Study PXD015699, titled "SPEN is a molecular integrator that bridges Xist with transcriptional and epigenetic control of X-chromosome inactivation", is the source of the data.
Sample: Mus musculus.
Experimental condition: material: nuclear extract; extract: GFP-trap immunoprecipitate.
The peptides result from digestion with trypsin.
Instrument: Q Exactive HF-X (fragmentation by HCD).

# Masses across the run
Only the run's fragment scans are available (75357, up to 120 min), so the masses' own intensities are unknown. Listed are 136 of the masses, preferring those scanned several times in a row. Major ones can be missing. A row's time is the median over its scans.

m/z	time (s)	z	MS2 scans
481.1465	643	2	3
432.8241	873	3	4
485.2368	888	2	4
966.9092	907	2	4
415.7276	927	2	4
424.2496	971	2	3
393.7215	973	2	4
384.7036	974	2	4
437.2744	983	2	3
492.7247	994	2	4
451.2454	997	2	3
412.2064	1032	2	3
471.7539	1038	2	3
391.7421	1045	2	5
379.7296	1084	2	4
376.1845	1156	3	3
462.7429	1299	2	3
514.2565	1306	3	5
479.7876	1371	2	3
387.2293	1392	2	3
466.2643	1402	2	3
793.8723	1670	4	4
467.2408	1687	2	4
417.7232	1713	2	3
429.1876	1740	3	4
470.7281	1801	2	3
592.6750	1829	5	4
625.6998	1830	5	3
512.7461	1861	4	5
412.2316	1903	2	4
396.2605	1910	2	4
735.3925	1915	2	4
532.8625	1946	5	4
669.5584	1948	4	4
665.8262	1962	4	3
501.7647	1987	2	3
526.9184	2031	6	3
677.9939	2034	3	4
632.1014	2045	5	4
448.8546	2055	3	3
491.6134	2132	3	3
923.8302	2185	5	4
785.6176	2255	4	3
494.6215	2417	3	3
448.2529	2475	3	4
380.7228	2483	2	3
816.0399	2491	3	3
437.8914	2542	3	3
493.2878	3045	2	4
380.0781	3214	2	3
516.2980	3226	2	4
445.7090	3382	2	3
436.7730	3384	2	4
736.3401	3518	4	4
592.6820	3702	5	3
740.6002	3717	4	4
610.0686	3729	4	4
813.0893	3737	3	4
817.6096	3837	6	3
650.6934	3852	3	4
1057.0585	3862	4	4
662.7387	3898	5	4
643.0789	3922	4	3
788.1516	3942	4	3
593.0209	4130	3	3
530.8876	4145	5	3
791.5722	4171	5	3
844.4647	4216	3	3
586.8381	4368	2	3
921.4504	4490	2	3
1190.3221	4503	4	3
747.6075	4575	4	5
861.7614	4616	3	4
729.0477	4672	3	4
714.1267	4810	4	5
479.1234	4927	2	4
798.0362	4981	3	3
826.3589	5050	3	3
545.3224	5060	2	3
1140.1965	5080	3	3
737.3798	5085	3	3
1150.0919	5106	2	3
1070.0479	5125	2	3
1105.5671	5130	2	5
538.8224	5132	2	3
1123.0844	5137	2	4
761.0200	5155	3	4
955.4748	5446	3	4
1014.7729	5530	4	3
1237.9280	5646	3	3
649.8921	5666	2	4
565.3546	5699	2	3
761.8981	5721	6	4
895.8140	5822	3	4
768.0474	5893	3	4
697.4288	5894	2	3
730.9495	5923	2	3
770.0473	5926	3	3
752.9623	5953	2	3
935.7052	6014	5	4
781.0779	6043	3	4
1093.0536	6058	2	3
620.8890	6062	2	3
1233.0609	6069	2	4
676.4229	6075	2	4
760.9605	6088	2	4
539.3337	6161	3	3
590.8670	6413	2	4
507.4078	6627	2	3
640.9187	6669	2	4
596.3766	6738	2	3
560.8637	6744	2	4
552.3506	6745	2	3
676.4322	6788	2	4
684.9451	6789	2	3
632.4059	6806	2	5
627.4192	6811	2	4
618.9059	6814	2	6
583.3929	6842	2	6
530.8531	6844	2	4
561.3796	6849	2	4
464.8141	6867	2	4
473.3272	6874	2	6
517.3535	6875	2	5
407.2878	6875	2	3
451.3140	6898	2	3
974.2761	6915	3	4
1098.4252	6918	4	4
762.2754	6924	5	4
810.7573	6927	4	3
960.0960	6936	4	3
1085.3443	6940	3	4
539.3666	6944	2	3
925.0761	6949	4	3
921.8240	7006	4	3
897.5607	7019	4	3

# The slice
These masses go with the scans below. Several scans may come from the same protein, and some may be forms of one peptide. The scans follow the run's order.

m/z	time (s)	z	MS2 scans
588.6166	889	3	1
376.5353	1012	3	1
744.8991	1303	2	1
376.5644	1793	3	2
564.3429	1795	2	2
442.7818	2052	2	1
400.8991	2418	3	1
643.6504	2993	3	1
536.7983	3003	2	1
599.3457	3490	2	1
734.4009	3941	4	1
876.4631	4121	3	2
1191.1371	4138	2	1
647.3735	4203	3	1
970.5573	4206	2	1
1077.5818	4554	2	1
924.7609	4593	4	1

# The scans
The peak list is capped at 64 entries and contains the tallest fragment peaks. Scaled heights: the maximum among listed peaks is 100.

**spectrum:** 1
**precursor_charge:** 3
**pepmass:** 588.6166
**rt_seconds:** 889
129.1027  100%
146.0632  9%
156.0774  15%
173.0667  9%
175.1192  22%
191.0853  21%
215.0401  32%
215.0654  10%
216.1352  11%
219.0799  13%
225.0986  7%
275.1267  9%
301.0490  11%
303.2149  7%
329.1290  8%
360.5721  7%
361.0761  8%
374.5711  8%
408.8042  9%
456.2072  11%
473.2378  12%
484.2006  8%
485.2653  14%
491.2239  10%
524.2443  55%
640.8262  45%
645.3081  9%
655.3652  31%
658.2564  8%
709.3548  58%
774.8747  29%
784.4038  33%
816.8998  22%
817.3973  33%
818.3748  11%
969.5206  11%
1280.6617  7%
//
Proposed peptide: MSQHSSHGKEQSHRK
Certainty: 99%
Annotated peaks: 303.2149 -> y2 +RK, 655.3652 -> y5 +QSH, 784.4038 -> y6 +E, 969.5206 -> y8 +GK, 485.2653 -> y8^2, 1280.6617 -> y11 +SSH, 640.8262 -> y11^2, 709.3548 -> y12^2 +H, 473.2378 -> y12^3, 816.8998 -> y14^2 +SQ, 219.0799 -> b2 +MS, 484.2006 -> b4 +QH, 658.2564 -> b6 +SS, 129.1027 -> y1-H2O, 329.1290 -> b3-H2O, 191.0853 -> a2, 817.3973 -> y14^2 isotope

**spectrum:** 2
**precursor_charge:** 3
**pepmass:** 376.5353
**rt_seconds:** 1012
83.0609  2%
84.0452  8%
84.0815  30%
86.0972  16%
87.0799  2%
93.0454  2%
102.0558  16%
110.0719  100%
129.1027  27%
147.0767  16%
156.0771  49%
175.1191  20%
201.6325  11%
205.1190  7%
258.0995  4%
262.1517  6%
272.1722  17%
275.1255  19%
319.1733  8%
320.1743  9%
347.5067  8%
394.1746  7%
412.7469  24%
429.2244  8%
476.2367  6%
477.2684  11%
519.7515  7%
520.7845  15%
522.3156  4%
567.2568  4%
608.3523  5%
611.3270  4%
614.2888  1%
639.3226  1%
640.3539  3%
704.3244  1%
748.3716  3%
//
Proposed peptide: SSEHRVIGSR
Certainty: 99%
Annotated peaks: 175.1191 -> y1 +R, 262.1517 -> y2 +S, 319.1733 -> y3 +G, 412.7469 -> y7^2, 477.2684 -> y8^2 +E, 520.7845 -> y9^2 +S, 147.0767 -> a2, 84.0452 -> immonium E-H2O, 86.0972 -> immonium L/I, 102.0558 -> immonium E, 110.0719 -> immonium H

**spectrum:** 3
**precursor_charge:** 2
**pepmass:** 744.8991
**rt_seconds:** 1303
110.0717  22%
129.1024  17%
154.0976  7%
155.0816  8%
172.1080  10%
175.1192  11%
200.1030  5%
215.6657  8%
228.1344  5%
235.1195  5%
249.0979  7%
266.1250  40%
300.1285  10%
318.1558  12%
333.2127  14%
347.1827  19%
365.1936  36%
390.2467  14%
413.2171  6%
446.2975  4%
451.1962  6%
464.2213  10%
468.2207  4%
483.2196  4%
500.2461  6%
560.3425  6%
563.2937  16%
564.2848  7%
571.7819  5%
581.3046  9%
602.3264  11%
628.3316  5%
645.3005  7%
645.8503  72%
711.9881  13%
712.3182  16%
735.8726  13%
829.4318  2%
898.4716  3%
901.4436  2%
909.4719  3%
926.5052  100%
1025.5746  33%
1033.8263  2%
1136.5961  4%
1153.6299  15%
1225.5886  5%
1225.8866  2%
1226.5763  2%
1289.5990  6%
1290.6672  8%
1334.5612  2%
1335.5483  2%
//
Proposed peptide: TPHQVPVQPDKSR
Certainty: 99%
Annotated peaks: 175.1192 -> y1 +R, 390.2467 -> y3 +KS, 602.3264 -> y5 +PD, 926.5052 -> y8 +PVQ, 1025.5746 -> y9 +V, 1153.6299 -> y10 +Q, 645.8503 -> y11^2 +H, 464.2213 -> b4, 563.2937 -> b5 +V, 909.4719 -> y8-NH3, 1136.5961 -> y10-NH3, 318.1558 -> b3-H2O, 228.1344 -> internal QV, 235.1195 -> internal PH, 266.1250 -> internal HQ, 365.1936 -> internal HQV, 110.0717 -> immonium H

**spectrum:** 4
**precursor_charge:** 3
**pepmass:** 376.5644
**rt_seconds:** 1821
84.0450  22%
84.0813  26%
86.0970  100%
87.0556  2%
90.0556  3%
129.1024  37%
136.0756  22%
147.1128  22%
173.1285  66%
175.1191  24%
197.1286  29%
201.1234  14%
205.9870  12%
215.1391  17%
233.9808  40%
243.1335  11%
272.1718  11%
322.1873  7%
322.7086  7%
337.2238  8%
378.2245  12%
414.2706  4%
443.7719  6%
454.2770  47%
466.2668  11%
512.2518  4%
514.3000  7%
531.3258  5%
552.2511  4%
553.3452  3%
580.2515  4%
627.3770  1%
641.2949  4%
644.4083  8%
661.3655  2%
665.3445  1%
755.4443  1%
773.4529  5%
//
Proposed peptide: QLLELQQKK
Certainty: 99%
Annotated peaks: 147.1128 -> y1 +K, 531.3258 -> y4 +QQK, 644.4083 -> y5 +L, 322.7086 -> y5^2, 773.4529 -> y6 +E, 443.7719 -> y7^2 +L, 129.1024 -> y1-H2O, 514.3000 -> y4-NH3, 627.3770 -> y5-NH3, 755.4443 -> y6-H2O, 378.2245 -> y6-H2O^2, 337.2238 -> b3-H2O, 466.2668 -> b4-H2O, 84.0450 -> immonium E-H2O, 84.0813 -> immonium K-NH3, 86.0970 -> immonium L/I

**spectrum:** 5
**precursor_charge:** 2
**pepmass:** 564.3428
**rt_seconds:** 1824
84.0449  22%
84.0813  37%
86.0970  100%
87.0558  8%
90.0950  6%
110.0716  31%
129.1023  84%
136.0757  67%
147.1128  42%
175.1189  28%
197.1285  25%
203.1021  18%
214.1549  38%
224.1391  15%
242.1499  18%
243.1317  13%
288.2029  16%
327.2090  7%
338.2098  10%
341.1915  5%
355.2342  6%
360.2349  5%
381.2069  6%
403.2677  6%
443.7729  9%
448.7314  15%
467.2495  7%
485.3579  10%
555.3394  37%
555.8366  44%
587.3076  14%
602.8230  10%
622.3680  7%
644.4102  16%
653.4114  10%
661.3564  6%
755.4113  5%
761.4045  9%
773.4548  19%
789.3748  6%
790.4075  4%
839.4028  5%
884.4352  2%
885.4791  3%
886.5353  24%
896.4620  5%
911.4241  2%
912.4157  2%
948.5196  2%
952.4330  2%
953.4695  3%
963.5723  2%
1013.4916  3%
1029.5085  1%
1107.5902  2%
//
The same neutral mass as scan 4, in a different charge state and at about the same time. Recurring here: scan 4's y1, y5, y6 and y7^2.
Proposed peptide: QLLELQQKK
Certainty: 99%
Annotated peaks: 147.1128 -> y1 +K, 403.2677 -> y3 +QK, 644.4102 -> y5 +LQ, 773.4548 -> y6 +E, 886.5353 -> y7 +L, 443.7729 -> y7^2, 242.1499 -> b2 +QL, 355.2342 -> b3 +L, 129.1023 -> y1-H2O, 224.1391 -> b2-H2O, 338.2098 -> b3-NH3, 467.2495 -> b4-NH3, 963.5723 -> b8-H2O, 214.1549 -> a2, 555.3394 -> p-H2O^2, 555.8366 -> p-NH3^2, 84.0449 -> immonium E-H2O, 84.0813 -> immonium K-NH3, 86.0970 -> immonium L/I

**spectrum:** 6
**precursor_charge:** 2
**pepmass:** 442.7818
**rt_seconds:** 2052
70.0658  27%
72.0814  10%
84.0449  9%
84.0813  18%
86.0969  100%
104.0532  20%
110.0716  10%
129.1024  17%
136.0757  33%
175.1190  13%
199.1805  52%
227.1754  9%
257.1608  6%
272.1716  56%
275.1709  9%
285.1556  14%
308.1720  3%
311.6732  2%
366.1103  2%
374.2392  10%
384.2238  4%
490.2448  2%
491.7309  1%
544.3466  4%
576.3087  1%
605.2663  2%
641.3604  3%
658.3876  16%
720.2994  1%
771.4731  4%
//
Proposed peptide: IINGIVQK
Certainty: 99%
Annotated peaks: 275.1709 -> y2 +QK, 374.2392 -> y3 +V, 544.3466 -> y5 +GI, 658.3876 -> y6 +N, 771.4731 -> y7 +I, 227.1754 -> b2 +II, 129.1024 -> y1-H2O, 257.1608 -> y2-H2O, 641.3604 -> y6-NH3, 199.1805 -> a2, 285.1556 -> internal ING, 384.2238 -> internal NGIV, 72.0814 -> immonium V, 84.0449 -> immonium Q-NH3, 84.0813 -> immonium K-NH3, 86.0969 -> immonium L/I

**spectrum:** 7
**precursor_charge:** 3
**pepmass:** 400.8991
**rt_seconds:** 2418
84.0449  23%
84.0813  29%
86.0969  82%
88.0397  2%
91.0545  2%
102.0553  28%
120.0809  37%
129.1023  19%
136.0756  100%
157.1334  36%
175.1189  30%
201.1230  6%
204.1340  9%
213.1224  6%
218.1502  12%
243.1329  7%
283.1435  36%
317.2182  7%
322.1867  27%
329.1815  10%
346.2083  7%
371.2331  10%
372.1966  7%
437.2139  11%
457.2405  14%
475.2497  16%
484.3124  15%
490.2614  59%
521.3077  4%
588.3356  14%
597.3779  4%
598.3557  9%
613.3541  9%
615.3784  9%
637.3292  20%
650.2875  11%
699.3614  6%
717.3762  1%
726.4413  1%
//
Proposed peptide: KLELELEQAK
Certainty: 99%
Annotated peaks: 218.1502 -> y2 +AK, 346.2083 -> y3 +Q, 475.2497 -> y4 +E, 588.3356 -> y5 +L, 717.3762 -> y6 +E, 371.2331 -> b3 +KLE, 484.3124 -> b4 +L, 613.3541 -> b5 +E, 726.4413 -> b6 +L, 129.1023 -> y1-H2O, 201.1230 -> y2-NH3, 329.1815 -> y3-NH3, 457.2405 -> y4-H2O, 699.3614 -> y6-H2O, 84.0449 -> immonium E-H2O, 84.0813 -> immonium K-NH3, 86.0969 -> immonium L/I, 102.0553 -> immonium E

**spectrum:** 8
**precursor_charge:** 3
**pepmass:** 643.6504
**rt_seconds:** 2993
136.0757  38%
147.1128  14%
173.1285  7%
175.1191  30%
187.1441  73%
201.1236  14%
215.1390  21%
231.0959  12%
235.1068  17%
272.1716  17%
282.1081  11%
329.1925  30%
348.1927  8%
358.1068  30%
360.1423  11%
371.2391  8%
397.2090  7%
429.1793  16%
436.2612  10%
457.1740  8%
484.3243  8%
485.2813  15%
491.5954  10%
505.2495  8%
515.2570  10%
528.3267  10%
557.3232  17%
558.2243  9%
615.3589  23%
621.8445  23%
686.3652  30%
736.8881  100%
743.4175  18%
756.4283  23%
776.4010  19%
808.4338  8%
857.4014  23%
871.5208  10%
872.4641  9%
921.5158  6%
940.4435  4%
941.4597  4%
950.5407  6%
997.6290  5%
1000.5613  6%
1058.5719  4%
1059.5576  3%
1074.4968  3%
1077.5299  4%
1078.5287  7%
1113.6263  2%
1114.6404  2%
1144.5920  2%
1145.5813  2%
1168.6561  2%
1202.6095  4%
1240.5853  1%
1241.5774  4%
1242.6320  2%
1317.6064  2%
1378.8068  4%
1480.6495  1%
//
Proposed peptide: [Gln->pyro-Glu]-QDMVTEELEKQGTKPGR
Certainty: 99%
Annotated peaks: 175.1191 -> y1 +R, 329.1925 -> y3 +PG, 615.3589 -> y6 +GTK, 743.4175 -> y7 +Q, 871.5208 -> y8 +K, 436.2612 -> y8^2, 1000.5613 -> y9 +E, 557.3232 -> y10^2 +L, 621.8445 -> y11^2 +E, 686.3652 -> y12^2 +E, 736.8881 -> y13^2 +T, 358.1068 -> b3 +[Gln->pyro-Glu]-QDM, 457.1740 -> b4 +V, 558.2243 -> b5 +T, 429.1793 -> a4, 173.1285 -> internal VT-CO, 201.1236 -> internal VT, 231.0959 -> internal TE, 360.1423 -> internal TEE

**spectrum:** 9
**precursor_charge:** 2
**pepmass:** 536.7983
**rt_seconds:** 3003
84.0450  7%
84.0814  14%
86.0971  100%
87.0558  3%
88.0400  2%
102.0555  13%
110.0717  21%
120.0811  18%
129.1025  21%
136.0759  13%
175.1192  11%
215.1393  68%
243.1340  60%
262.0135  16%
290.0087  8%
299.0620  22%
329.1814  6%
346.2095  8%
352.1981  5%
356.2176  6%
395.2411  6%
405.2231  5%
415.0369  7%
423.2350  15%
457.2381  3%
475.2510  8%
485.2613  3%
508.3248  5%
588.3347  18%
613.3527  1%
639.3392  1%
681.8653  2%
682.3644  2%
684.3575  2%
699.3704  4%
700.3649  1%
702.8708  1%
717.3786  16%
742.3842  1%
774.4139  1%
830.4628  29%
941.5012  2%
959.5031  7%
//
Against scan 7, this peptide measures about 128.09 Da lighter. Recurring here: that scan's y3, y4, y5 and y6. Moved by the same mass: scan 7's b3 to 243.1340 (b2 here), b4 to 356.2176 (b3 here), b5 to 485.2613 (b4 here).
Proposed peptide: LELELEQAK
Certainty: 99%
Annotated peaks: 346.2095 -> y3 +QAK, 475.2510 -> y4 +E, 588.3347 -> y5 +L, 717.3786 -> y6 +E, 830.4628 -> y7 +L, 959.5031 -> y8 +E, 243.1340 -> b2 +LE, 356.2176 -> b3 +L, 485.2613 -> b4 +E, 129.1025 -> y1-H2O, 329.1814 -> y3-NH3, 457.2381 -> y4-H2O, 699.3704 -> y6-H2O, 941.5012 -> y8-H2O, 215.1393 -> a2, 84.0450 -> immonium E-H2O, 84.0814 -> immonium K-NH3, 86.0971 -> immonium L/I, 102.0555 -> immonium E

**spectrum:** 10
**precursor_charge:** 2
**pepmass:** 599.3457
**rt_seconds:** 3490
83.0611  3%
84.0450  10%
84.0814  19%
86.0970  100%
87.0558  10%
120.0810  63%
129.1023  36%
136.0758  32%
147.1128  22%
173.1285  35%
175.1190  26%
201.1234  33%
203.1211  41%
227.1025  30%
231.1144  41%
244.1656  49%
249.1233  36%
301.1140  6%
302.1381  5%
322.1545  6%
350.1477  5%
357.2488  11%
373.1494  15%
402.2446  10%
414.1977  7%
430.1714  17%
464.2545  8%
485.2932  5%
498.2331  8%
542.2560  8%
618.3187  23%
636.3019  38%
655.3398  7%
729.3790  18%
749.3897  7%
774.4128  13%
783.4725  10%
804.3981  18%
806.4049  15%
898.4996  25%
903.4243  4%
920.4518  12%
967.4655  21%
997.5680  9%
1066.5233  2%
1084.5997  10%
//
Proposed peptide: LSVDANLQIPK
Certainty: 99%
Annotated peaks: 147.1128 -> y1 +K, 244.1656 -> y2 +P, 357.2488 -> y3 +I, 783.4725 -> y7, 898.4996 -> y8 +D, 997.5680 -> y9 +V, 1084.5997 -> y10 +S, 201.1234 -> b2 +LS, 129.1023 -> y1-H2O, 173.1285 -> a2, 301.1140 -> internal DAN, 414.1977 -> internal DANL, 84.0450 -> immonium Q-NH3, 84.0814 -> immonium K-NH3, 86.0970 -> immonium L/I, 87.0558 -> immonium N

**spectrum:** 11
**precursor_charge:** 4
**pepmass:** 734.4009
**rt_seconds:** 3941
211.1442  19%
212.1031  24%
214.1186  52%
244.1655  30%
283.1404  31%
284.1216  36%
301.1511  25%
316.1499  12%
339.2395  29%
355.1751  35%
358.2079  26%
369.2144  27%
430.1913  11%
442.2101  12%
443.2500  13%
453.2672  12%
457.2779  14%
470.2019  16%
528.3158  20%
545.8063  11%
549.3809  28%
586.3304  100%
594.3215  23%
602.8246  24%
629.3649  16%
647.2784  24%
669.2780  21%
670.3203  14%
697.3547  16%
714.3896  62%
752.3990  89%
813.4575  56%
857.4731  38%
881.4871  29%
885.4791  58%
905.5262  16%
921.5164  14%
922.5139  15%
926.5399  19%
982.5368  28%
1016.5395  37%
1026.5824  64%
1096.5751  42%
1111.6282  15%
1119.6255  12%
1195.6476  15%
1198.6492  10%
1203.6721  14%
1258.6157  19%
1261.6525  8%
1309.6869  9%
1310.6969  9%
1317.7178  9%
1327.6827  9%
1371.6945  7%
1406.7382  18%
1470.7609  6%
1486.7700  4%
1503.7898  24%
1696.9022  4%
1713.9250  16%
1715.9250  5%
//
Proposed peptide: VNSLDPAWPIKPLPPNVNTSSIHVNPK
Certainty: 99%
Annotated peaks: 244.1655 -> y2 +PK, 358.2079 -> y3 +N, 457.2779 -> y4 +V, 881.4871 -> y8, 982.5368 -> y9 +T, 1096.5751 -> y10 +N, 1195.6476 -> y11 +V, 1309.6869 -> y12 +N, 1406.7382 -> y13 +P, 1503.7898 -> y14 +P, 752.3990 -> y14^2, 1713.9250 -> y16 +PL, 857.4731 -> y16^2, 921.5164 -> y17^2 +K, 1026.5824 -> y19^2 +PI, 1119.6255 -> y20^2 +W, 1203.6721 -> y22^2 +PA, 1317.7178 -> y24^2 +LD, 214.1186 -> b2 +VN, 301.1511 -> b3 +S, 697.3547 -> b7, 813.4575 -> b15^2, 1486.7700 -> y14-NH3, 1696.9022 -> y16-NH3, 283.1404 -> b3-H2O, 284.1216 -> b3-NH3, 602.8246 -> b11-NH3^2, 211.1442 -> internal PI, 212.1031 -> internal PN, 316.1499 -> internal SLD, 339.2395 -> internal PIK, 355.1751 -> internal PAW, 430.1913 -> internal NSLD, 470.2019 -> internal DPAW, 1310.6969 -> y12 isotope

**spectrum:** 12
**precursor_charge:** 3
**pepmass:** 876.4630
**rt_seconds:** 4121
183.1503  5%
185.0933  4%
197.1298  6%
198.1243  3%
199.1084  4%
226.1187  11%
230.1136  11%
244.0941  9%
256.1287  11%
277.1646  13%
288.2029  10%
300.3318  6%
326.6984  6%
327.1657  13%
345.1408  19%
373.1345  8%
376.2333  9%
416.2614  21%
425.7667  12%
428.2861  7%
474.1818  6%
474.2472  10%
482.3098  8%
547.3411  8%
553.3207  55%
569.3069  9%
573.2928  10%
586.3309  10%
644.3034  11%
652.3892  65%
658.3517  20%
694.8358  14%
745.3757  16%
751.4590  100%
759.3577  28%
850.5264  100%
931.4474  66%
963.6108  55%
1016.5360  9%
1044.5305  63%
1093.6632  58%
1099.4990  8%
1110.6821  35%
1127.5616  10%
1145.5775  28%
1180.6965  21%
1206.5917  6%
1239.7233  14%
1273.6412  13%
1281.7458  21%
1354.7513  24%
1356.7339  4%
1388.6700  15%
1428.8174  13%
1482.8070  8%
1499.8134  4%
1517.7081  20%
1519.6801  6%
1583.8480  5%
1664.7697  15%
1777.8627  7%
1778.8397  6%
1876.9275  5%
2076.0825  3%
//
Proposed peptide: TSERLASGEITQDEFLVVVHQIR
Certainty: 99%
Annotated peaks: 288.2029 -> y2 +IR, 416.2614 -> y3 +Q, 553.3207 -> y4 +H, 277.1646 -> y4^2, 652.3892 -> y5 +V, 326.6984 -> y5^2, 751.4590 -> y6 +V, 376.2333 -> y6^2, 850.5264 -> y7 +V, 425.7667 -> y7^2, 963.6108 -> y8 +L, 482.3098 -> y8^2, 1110.6821 -> y9 +F, 1239.7233 -> y10 +E, 1354.7513 -> y11 +D, 1482.8070 -> y12 +Q, 1583.8480 -> y13 +T, 658.3517 -> b6, 931.4474 -> b9 +SGE, 1044.5305 -> b10 +I, 1145.5775 -> b11 +T, 573.2928 -> b11^2, 1273.6412 -> b12 +Q, 1388.6700 -> b13 +D, 694.8358 -> b13^2, 1517.7081 -> b14 +E, 759.3577 -> b14^2, 1664.7697 -> b15 +F, 1777.8627 -> b16 +L, 1876.9275 -> b17 +V, 569.3069 -> b5-H2O, 1127.5616 -> b11-H2O, 1016.5360 -> a10, 230.1136 -> internal TQ, 244.0941 -> internal QD, 345.1408 -> internal TQD, 373.1345 -> internal QDE, 474.1818 -> internal TQDE

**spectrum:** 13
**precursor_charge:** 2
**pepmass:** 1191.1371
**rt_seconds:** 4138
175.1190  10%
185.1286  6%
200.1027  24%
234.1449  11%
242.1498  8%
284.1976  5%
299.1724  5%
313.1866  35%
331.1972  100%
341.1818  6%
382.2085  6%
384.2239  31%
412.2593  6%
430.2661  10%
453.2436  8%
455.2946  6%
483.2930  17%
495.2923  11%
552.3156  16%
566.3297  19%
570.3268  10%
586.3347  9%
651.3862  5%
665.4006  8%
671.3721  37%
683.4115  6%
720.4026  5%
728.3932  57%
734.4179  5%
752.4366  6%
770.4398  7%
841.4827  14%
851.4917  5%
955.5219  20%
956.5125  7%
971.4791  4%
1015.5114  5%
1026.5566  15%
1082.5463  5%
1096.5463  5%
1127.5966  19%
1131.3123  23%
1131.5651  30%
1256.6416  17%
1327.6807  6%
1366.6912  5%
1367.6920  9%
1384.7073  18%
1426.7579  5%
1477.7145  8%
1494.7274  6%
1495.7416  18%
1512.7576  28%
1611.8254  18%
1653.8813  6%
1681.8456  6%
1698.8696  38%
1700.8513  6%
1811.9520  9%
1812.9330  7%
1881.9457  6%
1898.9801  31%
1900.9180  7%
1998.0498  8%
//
Proposed peptide: AQLAVSLSVQQETANLGPGSVPSK
Certainty: 99%
Annotated peaks: 234.1449 -> y2 +SK, 331.1972 -> y3 +P, 430.2661 -> y4 +V, 671.3721 -> y7 +PGS, 728.3932 -> y8 +G, 841.4827 -> y9 +L, 955.5219 -> y10 +N, 1026.5566 -> y11 +A, 1127.5966 -> y12 +T, 1256.6416 -> y13 +E, 1384.7073 -> y14 +Q, 1512.7576 -> y15 +Q, 1611.8254 -> y16 +V, 1698.8696 -> y17 +S, 1811.9520 -> y18 +L, 1898.9801 -> y19 +S, 1998.0498 -> y20 +V, 200.1027 -> b2 +AQ, 313.1866 -> b3 +L, 384.2239 -> b4 +A, 483.2930 -> b5 +V, 570.3268 -> b6 +S, 683.4115 -> b7 +L, 770.4398 -> b8 +S, 1426.7579 -> b14, 1653.8813 -> b16 +NL, 412.2593 -> y4-H2O, 1366.6912 -> y14-H2O, 1367.6920 -> y14-NH3, 1495.7416 -> y15-NH3, 1681.8456 -> y17-NH3, 1881.9457 -> y19-NH3, 552.3156 -> b6-H2O, 665.4006 -> b7-H2O, 752.4366 -> b8-H2O, 851.4917 -> b9-H2O, 455.2946 -> a5, 185.1286 -> internal LA, 242.1498 -> internal QL, 284.1976 -> internal LAV, 299.1724 -> internal ANL, 341.1818 -> internal PGSV, 382.2085 -> internal NLGP

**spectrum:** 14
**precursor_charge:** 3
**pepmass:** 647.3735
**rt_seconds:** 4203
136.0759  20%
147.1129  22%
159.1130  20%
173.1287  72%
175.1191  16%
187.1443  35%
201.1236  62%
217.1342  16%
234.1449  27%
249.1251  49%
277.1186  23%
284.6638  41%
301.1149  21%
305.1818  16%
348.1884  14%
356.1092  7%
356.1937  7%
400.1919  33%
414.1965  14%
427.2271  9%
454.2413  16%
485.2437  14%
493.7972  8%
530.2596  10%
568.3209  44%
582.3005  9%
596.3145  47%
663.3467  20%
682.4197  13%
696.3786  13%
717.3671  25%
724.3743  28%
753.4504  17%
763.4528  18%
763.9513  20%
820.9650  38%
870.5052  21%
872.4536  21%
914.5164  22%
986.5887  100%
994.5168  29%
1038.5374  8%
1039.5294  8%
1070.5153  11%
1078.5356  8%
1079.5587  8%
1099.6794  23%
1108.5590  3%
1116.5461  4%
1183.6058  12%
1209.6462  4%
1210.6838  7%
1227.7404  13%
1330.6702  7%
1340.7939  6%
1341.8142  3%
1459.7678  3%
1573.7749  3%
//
Relative to scan 10, this peptide measures about 742.42 Da heavier. The peaks in common include that scan's b2 and y1. Moved by the same mass: that scan's y2 to 986.5887 (y9 here), y3 to 1099.6794 (y10 here).
Proposed peptide: LSVDANLQIPKELTLASK
Certainty: 99%
Annotated peaks: 147.1129 -> y1 +K, 234.1449 -> y2 +S, 305.1818 -> y3 +A, 986.5887 -> y9, 493.7972 -> y9^2, 1099.6794 -> y10 +I, 1227.7404 -> y11 +Q, 763.4528 -> y14^2 +ANL, 820.9650 -> y15^2 +D, 870.5052 -> y16^2 +V, 201.1236 -> b2 +LS, 173.1287 -> a2, 301.1149 -> internal DAN, 356.1937 -> internal NLQ, 414.1965 -> internal DANL, 427.2271 -> internal ANLQ, 763.9513 -> y14^2 isotope

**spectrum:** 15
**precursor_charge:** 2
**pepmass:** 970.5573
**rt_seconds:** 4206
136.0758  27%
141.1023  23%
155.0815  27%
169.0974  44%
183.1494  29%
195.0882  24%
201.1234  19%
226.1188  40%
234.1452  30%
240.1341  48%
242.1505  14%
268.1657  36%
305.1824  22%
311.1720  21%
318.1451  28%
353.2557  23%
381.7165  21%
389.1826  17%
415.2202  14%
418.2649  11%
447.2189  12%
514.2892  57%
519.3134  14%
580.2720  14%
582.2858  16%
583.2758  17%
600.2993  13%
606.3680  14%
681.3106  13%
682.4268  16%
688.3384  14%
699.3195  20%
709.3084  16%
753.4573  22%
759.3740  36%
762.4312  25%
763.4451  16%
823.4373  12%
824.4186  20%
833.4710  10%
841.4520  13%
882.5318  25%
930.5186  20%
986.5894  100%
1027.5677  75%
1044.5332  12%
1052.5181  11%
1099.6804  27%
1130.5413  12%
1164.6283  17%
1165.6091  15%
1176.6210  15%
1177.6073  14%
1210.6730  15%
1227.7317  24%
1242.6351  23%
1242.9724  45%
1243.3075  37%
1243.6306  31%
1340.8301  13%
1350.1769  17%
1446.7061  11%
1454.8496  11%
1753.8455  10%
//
The same neutral mass as scan 14, at another charge and at about the same time. Recurring here: scan 14's b2, y2, y3, y9, y10, y11 and y14^2.
Proposed peptide: LSVDANLQIPKELTLASK
Certainty: 99%
Annotated peaks: 234.1452 -> y2 +SK, 305.1824 -> y3 +A, 418.2649 -> y4 +L, 519.3134 -> y5 +T, 986.5894 -> y9, 1099.6804 -> y10 +I, 1227.7317 -> y11 +Q, 1340.8301 -> y12 +L, 1454.8496 -> y13 +N, 763.4451 -> y14^2 +A, 201.1234 -> b2 +LS, 415.2202 -> b4 +VD, 600.2993 -> b6 +AN, 841.4520 -> b8 +LQ, 582.2858 -> b6-H2O, 583.2758 -> b6-NH3, 823.4373 -> b8-H2O, 824.4186 -> b8-NH3

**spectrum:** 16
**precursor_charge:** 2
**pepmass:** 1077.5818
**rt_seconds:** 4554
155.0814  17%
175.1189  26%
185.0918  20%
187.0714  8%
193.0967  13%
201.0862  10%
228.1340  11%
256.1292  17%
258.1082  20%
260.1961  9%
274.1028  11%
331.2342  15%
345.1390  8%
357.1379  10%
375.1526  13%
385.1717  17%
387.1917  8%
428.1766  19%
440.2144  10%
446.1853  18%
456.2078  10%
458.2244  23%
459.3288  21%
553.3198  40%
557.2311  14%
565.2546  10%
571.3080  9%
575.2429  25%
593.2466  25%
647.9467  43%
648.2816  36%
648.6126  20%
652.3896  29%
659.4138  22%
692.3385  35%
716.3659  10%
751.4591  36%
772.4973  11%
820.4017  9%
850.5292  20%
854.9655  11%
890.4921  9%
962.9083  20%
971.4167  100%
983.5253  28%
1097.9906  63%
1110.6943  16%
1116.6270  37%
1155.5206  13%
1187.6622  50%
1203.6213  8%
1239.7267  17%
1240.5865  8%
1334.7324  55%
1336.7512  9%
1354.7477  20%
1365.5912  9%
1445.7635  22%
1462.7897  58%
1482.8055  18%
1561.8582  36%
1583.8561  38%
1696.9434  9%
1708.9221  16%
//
Compared with scan 12, this peptide measures about 473.22 Da lighter. Recurring here: scan 12's y4, y5, y6, y7, y10, y11, y12 and y13. Moved by the same mass: scan 12's b9 to 458.2244 (b5 here), b10 to 571.3080 (b6 here).
Proposed peptide: LASGEITQDEFLVVVHQIR
Certainty: 99%
Annotated peaks: 175.1189 -> y1 +R, 553.3198 -> y4 +HQI, 652.3896 -> y5 +V, 751.4591 -> y6 +V, 850.5292 -> y7 +V, 1239.7267 -> y10 +EFL, 1354.7477 -> y11 +D, 1482.8055 -> y12 +Q, 1583.8561 -> y13 +T, 1696.9434 -> y14 +I, 458.2244 -> b5, 571.3080 -> b6 +I, 1336.7512 -> y11-H2O, 440.2144 -> b5-H2O, 274.1028 -> internal SGE, 345.1390 -> internal TQD
Probable co-eluting peptide: STGEAFVQFASQEIAEKALK (2+), giving 260.1961 -> y2, 331.2342 -> y3, 375.1526 -> b4, 446.1853 -> b5, 459.3288 -> y4, 659.4138 -> y6, 772.4973 -> y7, 1116.6270 -> y10, 1187.6622 -> y11, 1334.7324 -> y12, 1462.7897 -> y13, 1561.8582 -> y14, 1708.9221 -> y15

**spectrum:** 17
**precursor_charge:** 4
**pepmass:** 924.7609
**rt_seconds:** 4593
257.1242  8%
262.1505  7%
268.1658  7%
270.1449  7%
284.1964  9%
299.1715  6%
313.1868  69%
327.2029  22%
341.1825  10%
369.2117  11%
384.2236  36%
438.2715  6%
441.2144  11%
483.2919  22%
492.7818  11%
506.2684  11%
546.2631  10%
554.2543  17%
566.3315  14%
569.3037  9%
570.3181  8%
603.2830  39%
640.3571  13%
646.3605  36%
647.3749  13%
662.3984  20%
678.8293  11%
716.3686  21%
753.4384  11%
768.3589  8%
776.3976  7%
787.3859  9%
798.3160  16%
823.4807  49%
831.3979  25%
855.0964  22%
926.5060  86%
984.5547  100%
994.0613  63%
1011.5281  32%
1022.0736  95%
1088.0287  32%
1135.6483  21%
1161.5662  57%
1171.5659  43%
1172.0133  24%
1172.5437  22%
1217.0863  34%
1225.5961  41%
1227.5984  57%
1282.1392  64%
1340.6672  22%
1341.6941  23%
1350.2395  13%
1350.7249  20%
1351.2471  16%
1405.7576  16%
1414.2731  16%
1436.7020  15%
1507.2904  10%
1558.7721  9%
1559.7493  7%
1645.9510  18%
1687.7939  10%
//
Against scan 13, the neutral mass is about 1314.75 Da heavier. The peaks in common include that scan's b3, b4, b5 and b6. Moved by the same mass: scan 13's y3 to 1645.9510 (y15 here).
Proposed peptide: AQLAVSLSVQQETANLGPGSVPSKLHVPQIPTMAVK
Certainty: 90%
Annotated peaks: 646.3605 -> y6, 984.5547 -> y9 +PQI, 492.7818 -> y9^2, 1645.9510 -> y15, 823.4807 -> y15^2, 1022.0736 -> y20^2, 1135.6483 -> y22^2 +NL, 1350.2395 -> y26^2, 1414.2731 -> y27^2 +Q, 1507.2904 -> y29^2 +SV, 313.1868 -> b3 +AQL, 384.2236 -> b4 +A, 483.2919 -> b5 +V, 570.3181 -> b6 +S, 1405.7576 -> y27-NH3^2, 268.1658 -> internal LGP, 284.1964 -> internal LAV, 299.1715 -> internal ANL, 341.1825 -> internal PGSV, 438.2715 -> internal VPQI, 662.3984 -> internal PSKLHV

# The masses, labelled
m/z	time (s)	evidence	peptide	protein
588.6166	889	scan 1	MSQHSSHGKEQSHRK	Pcf11
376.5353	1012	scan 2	SSEHRVIGSR	Pcf11
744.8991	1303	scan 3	TPHQVPVQPDKSR	Pcf11
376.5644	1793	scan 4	QLLELQQKK	Pcf11
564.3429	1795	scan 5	QLLELQQKK	Pcf11
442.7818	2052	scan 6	IINGIVQK	Pcf11
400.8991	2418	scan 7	KLELELEQAK	Pcf11
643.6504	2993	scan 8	[Gln->pyro-Glu]-QDMVTEELEKQGTKPGR	Pcf11
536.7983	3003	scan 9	LELELEQAK	Pcf11
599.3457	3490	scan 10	LSVDANLQIPK	Pcf11
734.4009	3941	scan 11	VNSLDPAWPIKPLPPNVNTSSIHVNPK	Pcf11
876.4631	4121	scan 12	TSERLASGEITQDEFLVVVHQIR	Pcf11
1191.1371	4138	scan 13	AQLAVSLSVQQETANLGPGSVPSK	Pcf11
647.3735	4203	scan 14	LSVDANLQIPKELTLASK	Pcf11
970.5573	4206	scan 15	LSVDANLQIPKELTLASK	Pcf11
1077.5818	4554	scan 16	LASGEITQDEFLVVVHQIR	Pcf11
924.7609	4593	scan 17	AQLAVSLSVQQETANLGPGSVPSKLHVPQIPTMAVK	Pcf11

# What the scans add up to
- Scans 1, 2, 3, 4, 5, 6, 7, 8, 9, 10, 11, 12, 13, 14, 15, 16 and 17: 15 peptides of Pre-mRNA cleavage complex 2 protein Pcf11 (Pcf11, G3X9Z4). These scans cover residues 138-164, 214-280, 302-316, 438-447, 450-474, 644-661 and 668-690 of its 1553 residues.